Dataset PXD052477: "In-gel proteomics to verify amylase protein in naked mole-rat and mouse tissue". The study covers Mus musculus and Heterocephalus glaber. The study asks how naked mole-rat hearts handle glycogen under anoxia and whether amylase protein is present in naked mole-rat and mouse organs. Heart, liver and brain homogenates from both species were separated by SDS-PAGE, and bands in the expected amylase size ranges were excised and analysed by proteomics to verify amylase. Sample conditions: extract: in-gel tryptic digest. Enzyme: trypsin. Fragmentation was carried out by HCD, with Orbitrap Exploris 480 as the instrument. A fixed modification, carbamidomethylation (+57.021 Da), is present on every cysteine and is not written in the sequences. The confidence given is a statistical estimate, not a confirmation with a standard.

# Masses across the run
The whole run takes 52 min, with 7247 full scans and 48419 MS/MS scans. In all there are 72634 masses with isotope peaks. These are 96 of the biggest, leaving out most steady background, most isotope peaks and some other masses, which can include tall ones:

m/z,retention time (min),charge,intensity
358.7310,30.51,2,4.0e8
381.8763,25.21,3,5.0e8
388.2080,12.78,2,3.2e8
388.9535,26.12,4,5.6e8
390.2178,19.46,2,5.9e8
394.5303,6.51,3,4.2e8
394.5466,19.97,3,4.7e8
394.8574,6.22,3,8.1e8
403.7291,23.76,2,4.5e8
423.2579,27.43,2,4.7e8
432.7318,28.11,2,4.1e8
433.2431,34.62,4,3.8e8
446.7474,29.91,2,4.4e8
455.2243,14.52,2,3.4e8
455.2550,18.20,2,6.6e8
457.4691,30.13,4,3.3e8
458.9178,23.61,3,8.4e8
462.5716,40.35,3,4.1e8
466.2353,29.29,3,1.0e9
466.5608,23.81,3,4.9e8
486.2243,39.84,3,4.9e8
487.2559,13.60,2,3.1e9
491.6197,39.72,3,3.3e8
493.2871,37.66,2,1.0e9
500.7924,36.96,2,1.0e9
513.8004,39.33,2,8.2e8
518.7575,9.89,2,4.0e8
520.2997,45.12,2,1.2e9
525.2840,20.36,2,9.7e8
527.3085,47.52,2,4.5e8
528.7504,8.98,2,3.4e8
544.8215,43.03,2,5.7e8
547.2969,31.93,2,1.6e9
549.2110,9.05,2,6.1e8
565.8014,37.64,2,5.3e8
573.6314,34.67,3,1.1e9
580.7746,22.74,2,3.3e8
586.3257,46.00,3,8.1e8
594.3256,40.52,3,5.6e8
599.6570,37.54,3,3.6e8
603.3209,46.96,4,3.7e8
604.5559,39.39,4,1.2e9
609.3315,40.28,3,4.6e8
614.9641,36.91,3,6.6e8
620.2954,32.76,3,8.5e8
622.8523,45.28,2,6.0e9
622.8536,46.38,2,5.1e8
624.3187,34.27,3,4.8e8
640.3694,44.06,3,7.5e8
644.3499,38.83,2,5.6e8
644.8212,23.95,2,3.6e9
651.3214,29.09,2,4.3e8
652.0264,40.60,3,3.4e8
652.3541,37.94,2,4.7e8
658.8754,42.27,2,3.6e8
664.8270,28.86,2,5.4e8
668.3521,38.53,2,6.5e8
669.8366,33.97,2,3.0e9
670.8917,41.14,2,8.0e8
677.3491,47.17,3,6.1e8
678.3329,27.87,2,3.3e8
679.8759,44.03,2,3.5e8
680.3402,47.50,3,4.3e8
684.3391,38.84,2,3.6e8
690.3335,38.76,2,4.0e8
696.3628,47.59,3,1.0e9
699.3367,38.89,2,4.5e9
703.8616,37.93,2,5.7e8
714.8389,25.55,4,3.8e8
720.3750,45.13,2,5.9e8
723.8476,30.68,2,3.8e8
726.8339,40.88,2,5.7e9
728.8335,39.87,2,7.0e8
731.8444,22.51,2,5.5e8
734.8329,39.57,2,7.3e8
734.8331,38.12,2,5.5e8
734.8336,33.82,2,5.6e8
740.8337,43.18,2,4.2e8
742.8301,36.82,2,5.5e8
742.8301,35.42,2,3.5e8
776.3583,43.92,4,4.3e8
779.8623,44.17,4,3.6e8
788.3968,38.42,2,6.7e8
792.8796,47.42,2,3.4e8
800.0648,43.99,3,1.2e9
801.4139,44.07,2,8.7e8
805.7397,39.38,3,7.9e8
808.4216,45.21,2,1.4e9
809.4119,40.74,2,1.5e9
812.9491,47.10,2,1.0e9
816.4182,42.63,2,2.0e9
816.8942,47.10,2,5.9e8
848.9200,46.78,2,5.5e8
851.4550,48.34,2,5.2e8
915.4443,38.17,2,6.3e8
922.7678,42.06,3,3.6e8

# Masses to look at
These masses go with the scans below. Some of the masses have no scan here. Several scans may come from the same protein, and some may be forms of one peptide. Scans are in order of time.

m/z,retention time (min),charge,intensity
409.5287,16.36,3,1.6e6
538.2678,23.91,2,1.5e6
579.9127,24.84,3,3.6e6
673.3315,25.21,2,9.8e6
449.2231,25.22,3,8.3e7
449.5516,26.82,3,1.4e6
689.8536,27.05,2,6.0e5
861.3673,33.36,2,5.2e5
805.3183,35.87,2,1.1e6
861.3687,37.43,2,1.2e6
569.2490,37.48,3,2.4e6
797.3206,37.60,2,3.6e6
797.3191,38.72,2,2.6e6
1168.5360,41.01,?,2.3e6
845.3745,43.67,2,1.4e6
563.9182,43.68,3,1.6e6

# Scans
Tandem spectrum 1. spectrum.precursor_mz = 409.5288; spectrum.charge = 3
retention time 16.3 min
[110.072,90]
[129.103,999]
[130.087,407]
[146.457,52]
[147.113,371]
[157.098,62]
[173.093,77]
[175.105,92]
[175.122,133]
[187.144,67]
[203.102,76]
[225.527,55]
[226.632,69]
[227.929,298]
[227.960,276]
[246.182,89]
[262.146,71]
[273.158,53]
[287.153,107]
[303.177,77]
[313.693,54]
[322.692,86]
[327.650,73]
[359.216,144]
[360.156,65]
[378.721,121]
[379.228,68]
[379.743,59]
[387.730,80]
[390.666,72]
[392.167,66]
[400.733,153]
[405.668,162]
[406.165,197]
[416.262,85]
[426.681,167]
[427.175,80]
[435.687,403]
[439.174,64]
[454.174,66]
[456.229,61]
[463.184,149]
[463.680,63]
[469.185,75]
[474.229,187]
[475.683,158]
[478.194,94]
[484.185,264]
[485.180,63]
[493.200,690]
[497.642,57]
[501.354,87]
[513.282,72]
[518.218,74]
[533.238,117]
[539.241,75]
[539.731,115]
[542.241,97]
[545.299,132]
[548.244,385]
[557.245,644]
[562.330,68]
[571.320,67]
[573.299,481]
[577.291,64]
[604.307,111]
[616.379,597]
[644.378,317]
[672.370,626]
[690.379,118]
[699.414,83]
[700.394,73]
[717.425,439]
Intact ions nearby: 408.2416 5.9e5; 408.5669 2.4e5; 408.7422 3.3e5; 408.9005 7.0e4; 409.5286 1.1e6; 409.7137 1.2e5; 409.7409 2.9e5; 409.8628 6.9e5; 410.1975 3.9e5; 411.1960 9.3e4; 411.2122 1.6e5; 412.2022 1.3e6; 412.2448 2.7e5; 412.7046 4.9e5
Proposed sequence: none found

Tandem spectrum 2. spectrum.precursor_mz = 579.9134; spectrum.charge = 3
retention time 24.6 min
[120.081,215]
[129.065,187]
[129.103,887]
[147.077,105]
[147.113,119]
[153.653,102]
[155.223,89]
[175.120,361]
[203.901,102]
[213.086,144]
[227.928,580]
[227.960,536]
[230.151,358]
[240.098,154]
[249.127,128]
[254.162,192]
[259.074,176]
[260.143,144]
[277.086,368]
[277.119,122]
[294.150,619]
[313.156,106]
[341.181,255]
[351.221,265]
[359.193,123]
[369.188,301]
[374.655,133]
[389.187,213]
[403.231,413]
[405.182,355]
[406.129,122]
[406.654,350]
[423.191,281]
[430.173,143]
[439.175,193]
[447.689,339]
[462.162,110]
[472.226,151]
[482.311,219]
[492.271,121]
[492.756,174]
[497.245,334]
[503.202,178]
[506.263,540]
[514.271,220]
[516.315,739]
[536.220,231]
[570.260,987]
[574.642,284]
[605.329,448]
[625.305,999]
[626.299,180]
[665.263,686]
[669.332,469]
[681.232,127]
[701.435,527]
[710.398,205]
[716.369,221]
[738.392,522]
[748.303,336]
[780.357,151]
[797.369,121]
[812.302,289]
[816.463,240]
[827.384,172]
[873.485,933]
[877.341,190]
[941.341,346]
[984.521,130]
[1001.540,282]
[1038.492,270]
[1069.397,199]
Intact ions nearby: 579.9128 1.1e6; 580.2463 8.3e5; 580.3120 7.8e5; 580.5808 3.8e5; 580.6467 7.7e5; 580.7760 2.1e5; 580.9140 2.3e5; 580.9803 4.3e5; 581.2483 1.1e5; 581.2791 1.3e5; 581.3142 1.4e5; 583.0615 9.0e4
Proposed sequence: KMEMEM(diox)EQVFEM(ox)K, probability 60%; KMEM(diox)EMEQVFEM(ox)K, probability 25%
Positional isomers that this scan does not fully resolve.
From: Septin-7 (Septin7, O55131, Mus musculus)
Fragment assignments for the leading candidate: {"570.260": "y4", "129.103": "y1-H2O", "294.150": "y2", "506.263": "y4-CH4SO", "669.332": "y5", "605.329": "y5-CH4SO", "230.151": "y2-CH4SO", "405.182": "y3-H2O", "406.654": "b6++", "941.341": "b7", "812.302": "b6", "423.191": "y3", "120.081": "imm(F)", "389.187": "b3", "1069.397": "b8", "503.202": "b4-NH3", "780.357": "y6-NH3", "260.143": "b2", "359.193": "y3-CH4SO", "277.119": "y2-NH3", "147.113": "y1"}

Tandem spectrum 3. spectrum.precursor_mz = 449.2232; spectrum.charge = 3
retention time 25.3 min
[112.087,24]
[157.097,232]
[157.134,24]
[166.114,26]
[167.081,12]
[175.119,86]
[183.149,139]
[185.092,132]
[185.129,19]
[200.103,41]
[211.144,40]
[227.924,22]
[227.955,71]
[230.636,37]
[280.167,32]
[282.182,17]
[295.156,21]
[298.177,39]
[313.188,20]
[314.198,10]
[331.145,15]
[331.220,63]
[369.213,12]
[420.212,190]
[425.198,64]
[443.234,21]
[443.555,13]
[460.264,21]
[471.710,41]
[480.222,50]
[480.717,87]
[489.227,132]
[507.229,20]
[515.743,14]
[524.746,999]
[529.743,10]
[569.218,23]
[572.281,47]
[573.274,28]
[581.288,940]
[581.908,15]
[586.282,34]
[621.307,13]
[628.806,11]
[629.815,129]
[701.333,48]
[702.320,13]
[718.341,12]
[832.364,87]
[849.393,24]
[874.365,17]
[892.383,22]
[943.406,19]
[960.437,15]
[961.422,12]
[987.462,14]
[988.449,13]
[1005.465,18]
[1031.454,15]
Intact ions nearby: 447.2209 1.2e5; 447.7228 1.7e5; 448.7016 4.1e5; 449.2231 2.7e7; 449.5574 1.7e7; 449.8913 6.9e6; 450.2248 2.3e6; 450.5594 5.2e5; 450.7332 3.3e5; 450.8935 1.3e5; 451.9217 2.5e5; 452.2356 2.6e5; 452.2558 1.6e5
Proposed sequence: SPLAQMEEERR, probability 99%
From: Septin-7 (Septin7, O55131, Mus musculus)
Fragment assignments: {"524.746": "y8++", "581.288": "y9++", "157.097": "a2", "420.212": "y10+++", "183.149": "int(PL-CO)", "185.092": "b2", "489.227": "y7++", "629.815": "y10++", "480.717": "y7-NH3++", "832.364": "y6-NH3", "175.119": "y1", "425.198": "y6++", "331.220": "y2", "480.222": "y7-H2O++", "572.281": "y4-NH3", "200.103": "int(AQ)", "211.144": "int(PL)", "298.177": "b3", "230.636": "y3++", "280.167": "b3-H2O", "166.114": "y2++", "157.134": "int(LA-CO)", "112.087": "imm(R-NH3)", "849.393": "y6", "460.264": "y3", "443.234": "y3-NH3", "295.156": "y4++", "313.188": "int(LAQ)", "185.129": "int(LA)", "282.182": "int(PLA)", "331.145": "int(AQM)", "1031.454": "y8-NH3", "515.743": "y8-H2O++", "621.307": "y10-NH3++", "369.213": "b4", "718.341": "y5", "167.081": "b2-H2O", "314.198": "y2-NH3"}

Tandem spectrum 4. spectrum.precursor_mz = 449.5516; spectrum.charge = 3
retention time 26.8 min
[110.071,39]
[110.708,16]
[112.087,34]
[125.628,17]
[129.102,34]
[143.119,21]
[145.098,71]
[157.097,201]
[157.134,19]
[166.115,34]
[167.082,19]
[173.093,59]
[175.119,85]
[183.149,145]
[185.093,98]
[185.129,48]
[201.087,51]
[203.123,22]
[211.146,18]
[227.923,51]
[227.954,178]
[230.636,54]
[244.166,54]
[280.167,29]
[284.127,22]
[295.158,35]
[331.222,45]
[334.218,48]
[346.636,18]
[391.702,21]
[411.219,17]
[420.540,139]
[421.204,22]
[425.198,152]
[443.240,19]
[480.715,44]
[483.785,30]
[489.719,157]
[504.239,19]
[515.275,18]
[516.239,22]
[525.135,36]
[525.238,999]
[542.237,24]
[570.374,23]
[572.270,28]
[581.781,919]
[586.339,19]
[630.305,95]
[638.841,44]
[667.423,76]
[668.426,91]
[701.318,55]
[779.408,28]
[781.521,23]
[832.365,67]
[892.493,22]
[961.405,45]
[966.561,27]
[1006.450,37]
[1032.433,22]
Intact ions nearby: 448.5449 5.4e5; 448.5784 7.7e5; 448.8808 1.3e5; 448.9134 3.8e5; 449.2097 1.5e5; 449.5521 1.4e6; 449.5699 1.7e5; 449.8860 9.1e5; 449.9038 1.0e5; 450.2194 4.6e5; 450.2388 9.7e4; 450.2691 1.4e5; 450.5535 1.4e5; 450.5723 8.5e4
Relative to scan 3, the neutral mass is about 0.99 Da heavier. Shared peaks include scan 3's b2, y1, y2, y2++, y3++, y4++ and y6++. Shifted by that mass, divided by the ion's charge: that scan's y7++ to 489.719, y8++ to 525.238, y9++ to 581.781, y10++ to 630.305, y10+++ to 420.540.
Proposed sequence: SPLAQ(deam)MEEERR, probability 99%
From: Septin-7 (Septin7, O55131, Mus musculus)
Fragment assignments: {"525.238": "y8++", "581.781": "y9++", "157.097": "a2", "489.719": "y7++", "425.198": "y6++", "183.149": "int(PL-CO)", "420.540": "y10+++", "185.093": "b2", "630.305": "y10++", "175.119": "y1", "832.365": "y6-NH3", "173.093": "int(AQ(deam)-CO)", "701.318": "y5-NH3", "230.636": "y3++", "201.087": "int(AQ(deam))", "185.129": "int(LA)", "331.222": "y2", "961.405": "y7-NH3", "480.715": "y7-H2O++", "295.158": "y4++", "166.115": "y2++", "112.087": "imm(R-NH3)", "280.167": "b3-H2O", "1032.433": "y8-NH3", "443.240": "y3-NH3", "167.082": "b2-H2O", "157.134": "int(LA-CO)", "211.146": "int(PL)"}

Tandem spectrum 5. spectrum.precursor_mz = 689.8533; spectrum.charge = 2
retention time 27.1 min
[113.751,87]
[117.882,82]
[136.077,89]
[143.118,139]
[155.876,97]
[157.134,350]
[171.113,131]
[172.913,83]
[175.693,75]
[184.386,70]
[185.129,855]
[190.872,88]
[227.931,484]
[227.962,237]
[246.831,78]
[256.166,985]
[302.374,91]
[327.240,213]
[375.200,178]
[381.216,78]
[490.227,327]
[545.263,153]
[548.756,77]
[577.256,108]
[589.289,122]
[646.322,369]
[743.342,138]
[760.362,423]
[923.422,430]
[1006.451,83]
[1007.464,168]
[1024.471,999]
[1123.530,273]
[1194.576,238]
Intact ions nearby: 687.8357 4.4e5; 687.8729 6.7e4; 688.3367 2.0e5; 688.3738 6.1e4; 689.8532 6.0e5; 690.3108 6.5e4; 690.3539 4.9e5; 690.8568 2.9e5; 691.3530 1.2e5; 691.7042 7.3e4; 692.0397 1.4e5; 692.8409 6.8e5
Proposed sequence: LAAVTYNGVDNNK, probability 99%
From: Septin-7 (Septin7, O55131, Mus musculus)
Fragment assignments: {"1024.471": "y9", "256.166": "b3", "185.129": "b2", "923.422": "y8", "760.362": "y7", "646.322": "y6", "157.134": "a2", "490.227": "y4", "1123.530": "y10", "1194.576": "y11", "375.200": "y3", "143.118": "int(AV-CO)", "171.113": "int(AV)", "589.289": "y5", "136.077": "imm(Y)", "1006.451": "y9-H2O"}

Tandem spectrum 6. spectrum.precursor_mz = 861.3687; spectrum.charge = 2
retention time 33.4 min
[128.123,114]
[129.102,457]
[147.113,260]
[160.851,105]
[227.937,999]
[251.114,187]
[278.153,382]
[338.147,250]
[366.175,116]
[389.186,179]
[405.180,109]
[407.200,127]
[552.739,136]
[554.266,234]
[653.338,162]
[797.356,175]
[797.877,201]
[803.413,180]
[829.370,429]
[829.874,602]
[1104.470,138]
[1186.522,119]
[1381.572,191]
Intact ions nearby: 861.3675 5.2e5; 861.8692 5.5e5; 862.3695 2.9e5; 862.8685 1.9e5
Proposed sequence: KM(ox)EMEM(ox)EQVFEMK, probability 70%; KMEM(ox)EM(ox)EQVFEMK, probability 20%; KM(ox)EM(ox)EMEQVFEMK, probability 10%
Positional isomers that this scan does not fully resolve.
From: Septin-7 (Septin7, O55131, Mus musculus)
Fragment assignments for the leading candidate: {"829.874": "parent-CH4SO++ isotope", "129.102": "y1-H2O", "829.370": "parent-CH4SO++", "278.153": "y2", "147.113": "y1", "554.266": "y4", "389.186": "y3-H2O", "653.338": "y5", "1104.470": "b9-CH4SO", "407.200": "y3", "1186.522": "y9", "405.180": "b3"}

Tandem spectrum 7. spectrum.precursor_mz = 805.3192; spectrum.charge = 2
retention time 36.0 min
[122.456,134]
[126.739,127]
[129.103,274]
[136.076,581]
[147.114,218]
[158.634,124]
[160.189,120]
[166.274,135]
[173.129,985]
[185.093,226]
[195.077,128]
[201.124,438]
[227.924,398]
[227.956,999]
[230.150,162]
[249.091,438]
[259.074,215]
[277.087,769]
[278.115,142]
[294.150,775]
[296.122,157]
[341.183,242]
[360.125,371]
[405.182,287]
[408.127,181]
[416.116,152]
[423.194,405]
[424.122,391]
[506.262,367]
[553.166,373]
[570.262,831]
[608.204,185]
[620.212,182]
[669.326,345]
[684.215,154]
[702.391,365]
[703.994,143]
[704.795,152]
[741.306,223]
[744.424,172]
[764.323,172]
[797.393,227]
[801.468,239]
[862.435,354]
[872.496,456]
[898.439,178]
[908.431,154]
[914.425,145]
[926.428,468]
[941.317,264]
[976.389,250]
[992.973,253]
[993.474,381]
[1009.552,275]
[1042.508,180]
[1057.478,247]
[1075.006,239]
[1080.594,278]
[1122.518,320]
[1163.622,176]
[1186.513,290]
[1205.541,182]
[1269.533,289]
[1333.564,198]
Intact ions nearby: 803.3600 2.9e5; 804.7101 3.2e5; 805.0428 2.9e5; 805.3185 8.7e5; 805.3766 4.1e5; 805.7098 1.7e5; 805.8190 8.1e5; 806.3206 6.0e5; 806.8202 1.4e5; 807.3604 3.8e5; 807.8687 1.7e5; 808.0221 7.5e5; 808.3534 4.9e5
Proposed sequence: MEM(diox)EMEQVFEM(ox)K, probability 60%; M(diox)EMEMEQVFEM(ox)K, probability 30%
Positional isomers that this scan does not fully resolve.
From: Septin-7 (Septin7, O55131, Mus musculus)
Fragment assignments for the leading candidate: {"570.262": "y4", "294.150": "y2", "926.428": "y7", "423.194": "y3", "424.122": "b3", "993.474": "y8-CH4SO", "553.166": "b4", "506.262": "y4-CH4SO", "862.435": "y7-CH4SO", "669.326": "y5", "1122.518": "y9-CH4SO", "1186.513": "y9", "405.182": "y3-H2O", "129.103": "y1-H2O", "941.317": "b7", "1057.478": "y8", "797.393": "y6", "147.114": "y1", "230.150": "y2-CH4SO", "908.431": "y7-H2O", "684.215": "b5"}

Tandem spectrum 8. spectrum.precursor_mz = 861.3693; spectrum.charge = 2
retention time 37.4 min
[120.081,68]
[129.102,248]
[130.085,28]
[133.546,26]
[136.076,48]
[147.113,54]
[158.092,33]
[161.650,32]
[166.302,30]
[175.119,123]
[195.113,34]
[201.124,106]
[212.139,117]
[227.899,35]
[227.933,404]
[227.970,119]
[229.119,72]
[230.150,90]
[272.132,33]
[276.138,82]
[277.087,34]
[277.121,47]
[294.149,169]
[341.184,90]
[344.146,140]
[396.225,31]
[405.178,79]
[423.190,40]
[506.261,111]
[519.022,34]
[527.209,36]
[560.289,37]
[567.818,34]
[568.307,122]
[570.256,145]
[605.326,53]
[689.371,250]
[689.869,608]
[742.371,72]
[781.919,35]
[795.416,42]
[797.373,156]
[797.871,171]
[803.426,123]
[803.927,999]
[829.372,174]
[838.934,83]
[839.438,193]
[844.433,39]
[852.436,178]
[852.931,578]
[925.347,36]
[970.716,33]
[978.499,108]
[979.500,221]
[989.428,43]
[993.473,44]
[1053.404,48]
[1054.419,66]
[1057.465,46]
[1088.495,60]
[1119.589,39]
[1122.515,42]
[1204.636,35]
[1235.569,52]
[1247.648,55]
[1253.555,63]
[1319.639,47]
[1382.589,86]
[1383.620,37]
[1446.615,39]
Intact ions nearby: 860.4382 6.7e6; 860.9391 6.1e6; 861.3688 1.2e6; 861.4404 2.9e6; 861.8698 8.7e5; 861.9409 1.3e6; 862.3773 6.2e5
Proposed sequence: KM(ox)EMEMEQVFEM(ox)K, probability 65%; KMEM(ox)EMEQVFEM(ox)K, probability 25%
Positional isomers that this scan does not fully resolve.
From: Septin-7 (Septin7, O55131, Mus musculus)
Fragment assignments for the leading candidate: {"129.102": "y1-H2O", "829.372": "parent-CH4SO++", "294.149": "y2", "797.373": "y6", "570.256": "y4", "212.139": "b2-CH4SO", "506.261": "y4-CH4SO", "230.150": "y2-CH4SO", "341.184": "b3-CH4SO", "1382.589": "y11-CH4SO", "276.138": "b2", "405.178": "b3", "120.081": "imm(F)", "1253.555": "y10-CH4SO", "147.113": "y1", "605.326": "y5-CH4SO", "1053.404": "b8", "277.121": "y2-NH3", "1057.465": "y8", "993.473": "y8-CH4SO", "1122.515": "y9-CH4SO", "423.190": "y3", "1446.615": "y11", "527.209": "b8++", "925.347": "b7", "130.085": "y1-NH3"}

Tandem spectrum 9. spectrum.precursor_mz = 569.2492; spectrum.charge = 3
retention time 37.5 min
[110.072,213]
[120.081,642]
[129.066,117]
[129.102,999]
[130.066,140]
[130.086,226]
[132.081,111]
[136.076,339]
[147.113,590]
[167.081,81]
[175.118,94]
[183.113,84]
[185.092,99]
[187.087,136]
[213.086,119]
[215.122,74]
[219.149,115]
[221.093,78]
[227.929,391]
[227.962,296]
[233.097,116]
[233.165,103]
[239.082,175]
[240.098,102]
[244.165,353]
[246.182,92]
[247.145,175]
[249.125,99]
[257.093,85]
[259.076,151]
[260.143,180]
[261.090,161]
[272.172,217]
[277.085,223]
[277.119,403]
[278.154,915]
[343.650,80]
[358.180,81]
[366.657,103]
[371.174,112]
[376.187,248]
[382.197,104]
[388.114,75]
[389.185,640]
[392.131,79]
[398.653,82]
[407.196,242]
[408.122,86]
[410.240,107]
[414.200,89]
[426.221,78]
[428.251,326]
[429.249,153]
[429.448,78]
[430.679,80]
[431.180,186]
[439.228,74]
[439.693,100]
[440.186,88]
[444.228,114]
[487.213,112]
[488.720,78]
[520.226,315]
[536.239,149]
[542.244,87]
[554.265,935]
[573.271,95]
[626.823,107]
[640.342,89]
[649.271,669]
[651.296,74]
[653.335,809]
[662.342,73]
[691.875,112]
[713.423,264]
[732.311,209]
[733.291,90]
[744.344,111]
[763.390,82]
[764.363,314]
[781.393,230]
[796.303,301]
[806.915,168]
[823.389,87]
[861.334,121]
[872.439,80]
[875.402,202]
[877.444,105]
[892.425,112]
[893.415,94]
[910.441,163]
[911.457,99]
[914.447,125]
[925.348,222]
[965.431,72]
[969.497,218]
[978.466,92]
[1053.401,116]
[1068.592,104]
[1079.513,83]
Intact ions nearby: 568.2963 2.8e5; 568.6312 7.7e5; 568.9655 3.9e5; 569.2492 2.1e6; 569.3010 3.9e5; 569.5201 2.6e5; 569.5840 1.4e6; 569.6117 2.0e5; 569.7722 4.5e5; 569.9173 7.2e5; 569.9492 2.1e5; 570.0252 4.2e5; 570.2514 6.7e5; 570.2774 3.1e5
Proposed sequence: KMEMEM(ox)EQVFEMK, probability 99%
From: Septin-7 (Septin7, O55131, Mus musculus)
Fragment assignments: {"129.102": "y1-H2O", "554.265": "y4", "278.154": "y2", "653.335": "y5", "649.271": "b5", "120.081": "imm(F)", "389.185": "b3", "147.113": "y1", "277.119": "int(FE)", "520.226": "b4", "764.363": "y6-NH3", "796.303": "b6", "376.187": "int(VFE)", "407.196": "y3", "781.393": "y6", "130.086": "y1-NH3", "277.085": "int(EM(ox))", "925.348": "b7", "732.311": "b6-CH4SO", "260.143": "b2", "247.145": "int(VF)", "910.441": "y7", "261.090": "int(ME)", "259.076": "int(EM(ox)-H2O)", "1053.401": "b8", "233.097": "int(ME-CO)", "219.149": "int(VF-CO)", "371.174": "b3-H2O", "892.425": "y7-H2O", "382.197": "y6-H2O++", "249.125": "int(FE-CO)", "893.415": "y7-NH3", "763.390": "y6-H2O", "398.653": "b6++", "392.131": "int(MEM)"}

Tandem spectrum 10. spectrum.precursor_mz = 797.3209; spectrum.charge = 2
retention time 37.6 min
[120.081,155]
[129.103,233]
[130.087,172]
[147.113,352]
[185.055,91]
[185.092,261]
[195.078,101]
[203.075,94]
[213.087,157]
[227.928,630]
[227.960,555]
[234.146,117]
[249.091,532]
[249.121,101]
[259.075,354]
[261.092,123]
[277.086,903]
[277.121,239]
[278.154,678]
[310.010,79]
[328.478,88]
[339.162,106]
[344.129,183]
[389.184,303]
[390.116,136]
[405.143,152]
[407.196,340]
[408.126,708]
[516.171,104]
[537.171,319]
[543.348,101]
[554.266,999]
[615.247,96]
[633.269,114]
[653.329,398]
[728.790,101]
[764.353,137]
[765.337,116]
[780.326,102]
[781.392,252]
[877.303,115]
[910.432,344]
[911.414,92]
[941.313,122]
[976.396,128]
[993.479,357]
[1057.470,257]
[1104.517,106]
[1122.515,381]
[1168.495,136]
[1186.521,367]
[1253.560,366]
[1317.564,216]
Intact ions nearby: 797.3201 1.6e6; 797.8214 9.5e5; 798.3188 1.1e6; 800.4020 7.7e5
Relative to scan 9, this peptide measures about 112.10 Da lighter. The peaks in common include that scan's y1, y2, y3, y4, y5, y6 and y7. Shifted by that mass: scan 9's b3 to 277.086 (b2 here), b4 to 408.126 (b3 here), b5 to 537.171 (b4 here), b8 to 941.313 (b7 here).
Proposed sequence: M(ox)EMEM(ox)EQVFEMK, probability 98%
From: Septin-7 (Septin7, O55131, Mus musculus)
Fragment assignments: {"554.266": "y4", "277.086": "b2", "408.126": "b3", "278.154": "y2", "249.091": "a2", "653.329": "y5", "1122.515": "y9-CH4SO", "1186.521": "y9", "1253.560": "y10-CH4SO", "993.479": "y8-CH4SO", "259.075": "b2-H2O", "147.113": "y1", "910.432": "y7", "407.196": "y3", "537.171": "b4", "389.184": "y3-H2O", "1057.470": "y8", "781.392": "y6", "277.121": "int(FE)", "129.103": "y1-H2O", "1317.564": "y10", "344.129": "b3-CH4SO", "130.087": "y1-NH3", "213.087": "b2-CH4SO", "120.081": "imm(F)", "405.143": "int(M(ox)EQ)", "390.116": "b3-H2O", "1168.495": "y9-H2O", "261.092": "int(EM)", "941.313": "b7", "877.303": "b7-CH4SO"}

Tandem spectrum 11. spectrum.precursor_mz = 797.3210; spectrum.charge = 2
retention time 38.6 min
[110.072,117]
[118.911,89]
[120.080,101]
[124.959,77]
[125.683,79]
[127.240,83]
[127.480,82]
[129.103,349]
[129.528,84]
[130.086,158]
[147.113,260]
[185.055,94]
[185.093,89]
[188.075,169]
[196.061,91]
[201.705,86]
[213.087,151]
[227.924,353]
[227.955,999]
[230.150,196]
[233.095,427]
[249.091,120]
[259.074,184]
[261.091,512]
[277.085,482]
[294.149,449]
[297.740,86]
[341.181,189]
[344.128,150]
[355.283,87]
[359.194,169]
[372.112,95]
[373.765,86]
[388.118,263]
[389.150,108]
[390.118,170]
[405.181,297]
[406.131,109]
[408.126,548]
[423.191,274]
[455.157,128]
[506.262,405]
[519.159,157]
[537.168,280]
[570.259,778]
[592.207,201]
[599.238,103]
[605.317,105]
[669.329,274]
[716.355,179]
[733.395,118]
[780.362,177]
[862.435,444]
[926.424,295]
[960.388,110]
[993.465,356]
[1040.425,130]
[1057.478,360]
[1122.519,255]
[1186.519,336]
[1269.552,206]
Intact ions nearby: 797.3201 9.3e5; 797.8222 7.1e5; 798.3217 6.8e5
The same precursor as scan 10. A modification may sit on another residue here, which would move the fragments between the two sites. Recurring here: scan 10's b2, b3, b4, y1, y8 and y9.
Proposed sequence: M(ox)EMEMEQVFEM(ox)K, probability 75%; MEM(ox)EMEQVFEM(ox)K, probability 25%
Positional isomers that this scan does not fully resolve.
From: Septin-7 (Septin7, O55131, Mus musculus)
Fragment assignments for the leading candidate: {"570.259": "y4", "408.126": "b3", "261.091": "int(EM)", "277.085": "b2", "294.149": "y2", "862.435": "y7-CH4SO", "233.095": "int(EM-CO)", "506.262": "y4-CH4SO", "1057.478": "y8", "129.103": "y1-H2O", "1186.519": "y9", "405.181": "y3-H2O", "926.424": "y7", "537.168": "b4", "423.191": "y3", "669.329": "y5", "147.113": "y1", "1122.519": "y9-CH4SO", "230.150": "y2-CH4SO", "259.074": "b2-H2O", "780.362": "y6-NH3", "390.118": "b3-H2O", "359.194": "y3-CH4SO", "130.086": "y1-NH3", "519.159": "b4-H2O", "213.087": "b2-CH4SO", "344.128": "b3-CH4SO", "249.091": "a2", "389.150": "int(MEQ)", "120.080": "imm(F)"}

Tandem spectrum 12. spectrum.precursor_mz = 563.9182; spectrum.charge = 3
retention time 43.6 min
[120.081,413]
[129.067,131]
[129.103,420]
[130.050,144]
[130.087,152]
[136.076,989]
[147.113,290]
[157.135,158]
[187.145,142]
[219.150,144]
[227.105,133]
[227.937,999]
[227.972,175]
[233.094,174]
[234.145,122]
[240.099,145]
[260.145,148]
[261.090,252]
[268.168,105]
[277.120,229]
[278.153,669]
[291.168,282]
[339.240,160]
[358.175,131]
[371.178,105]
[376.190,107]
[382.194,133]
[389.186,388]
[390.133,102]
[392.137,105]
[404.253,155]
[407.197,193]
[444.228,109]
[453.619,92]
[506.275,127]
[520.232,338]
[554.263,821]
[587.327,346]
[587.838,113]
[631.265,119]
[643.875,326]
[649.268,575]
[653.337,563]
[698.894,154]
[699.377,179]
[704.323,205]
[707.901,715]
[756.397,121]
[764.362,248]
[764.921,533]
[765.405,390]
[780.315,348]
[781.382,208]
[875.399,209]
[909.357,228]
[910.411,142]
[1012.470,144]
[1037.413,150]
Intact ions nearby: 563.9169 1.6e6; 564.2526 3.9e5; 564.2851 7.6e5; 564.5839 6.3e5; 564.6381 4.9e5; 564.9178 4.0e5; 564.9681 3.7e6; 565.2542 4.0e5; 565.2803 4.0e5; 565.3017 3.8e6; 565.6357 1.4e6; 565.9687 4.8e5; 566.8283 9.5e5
Compared with scan 9, this peptide measures about 15.99 Da lighter. Shared peaks include that scan's b4, b5, y1, y2, y3, y4, y5 and y6. Shifted by that mass: scan 9's b6 to 780.315, b7 to 909.357, b8 to 1037.413.
Proposed sequence: KMEMEMEQVFEMK, probability 99%
From: Septin-7 (Septin7, O55131, Mus musculus)
Fragment assignments: {"554.263": "y4", "278.153": "y2", "649.268": "b5", "653.337": "y5", "129.103": "y1-H2O", "120.081": "imm(F)", "389.186": "b3", "780.315": "b6", "520.232": "b4", "147.113": "y1", "764.362": "y6-NH3", "909.357": "b7", "781.382": "y6", "407.197": "y3", "130.087": "y1-NH3", "1037.413": "b8", "260.145": "b2", "382.194": "y6-H2O++", "358.175": "int(VFE-H2O)", "631.265": "b5-H2O", "376.190": "int(VFE)", "371.178": "b3-H2O", "390.133": "int(EME)"}

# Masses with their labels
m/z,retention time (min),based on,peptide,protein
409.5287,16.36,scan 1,not assigned,-
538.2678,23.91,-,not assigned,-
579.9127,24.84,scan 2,KMEMEM(diox)EQVFEM(ox)K (site uncertain),Septin7
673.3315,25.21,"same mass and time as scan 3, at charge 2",SPLAQMEEERR,Septin7
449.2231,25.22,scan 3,SPLAQMEEERR,Septin7
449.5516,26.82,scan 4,SPLAQ(deam)MEEERR,Septin7
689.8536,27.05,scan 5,LAAVTYNGVDNNK,Septin7
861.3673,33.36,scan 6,KM(ox)EMEM(ox)EQVFEMK (site uncertain),Septin7
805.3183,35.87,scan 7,MEM(diox)EMEQVFEM(ox)K (site uncertain),Septin7
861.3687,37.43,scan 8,KM(ox)EMEMEQVFEM(ox)K (site uncertain),Septin7
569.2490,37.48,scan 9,KMEMEM(ox)EQVFEMK,Septin7
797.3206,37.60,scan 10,M(ox)EMEM(ox)EQVFEMK,Septin7
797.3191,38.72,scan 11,M(ox)EMEMEQVFEM(ox)K (site uncertain),Septin7
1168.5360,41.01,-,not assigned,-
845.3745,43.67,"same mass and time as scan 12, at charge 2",KMEMEMEQVFEMK,Septin7
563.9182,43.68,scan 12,KMEMEMEQVFEMK,Septin7

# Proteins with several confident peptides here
- Scans 2, 3, 4, 5, 6, 7, 8, 9, 10, 11 and 12: 4 peptides of Septin-7 (Septin7, O55131, Mus musculus). These scans cover residues 313-325, 333-343 and 351-363 of its 436 residues.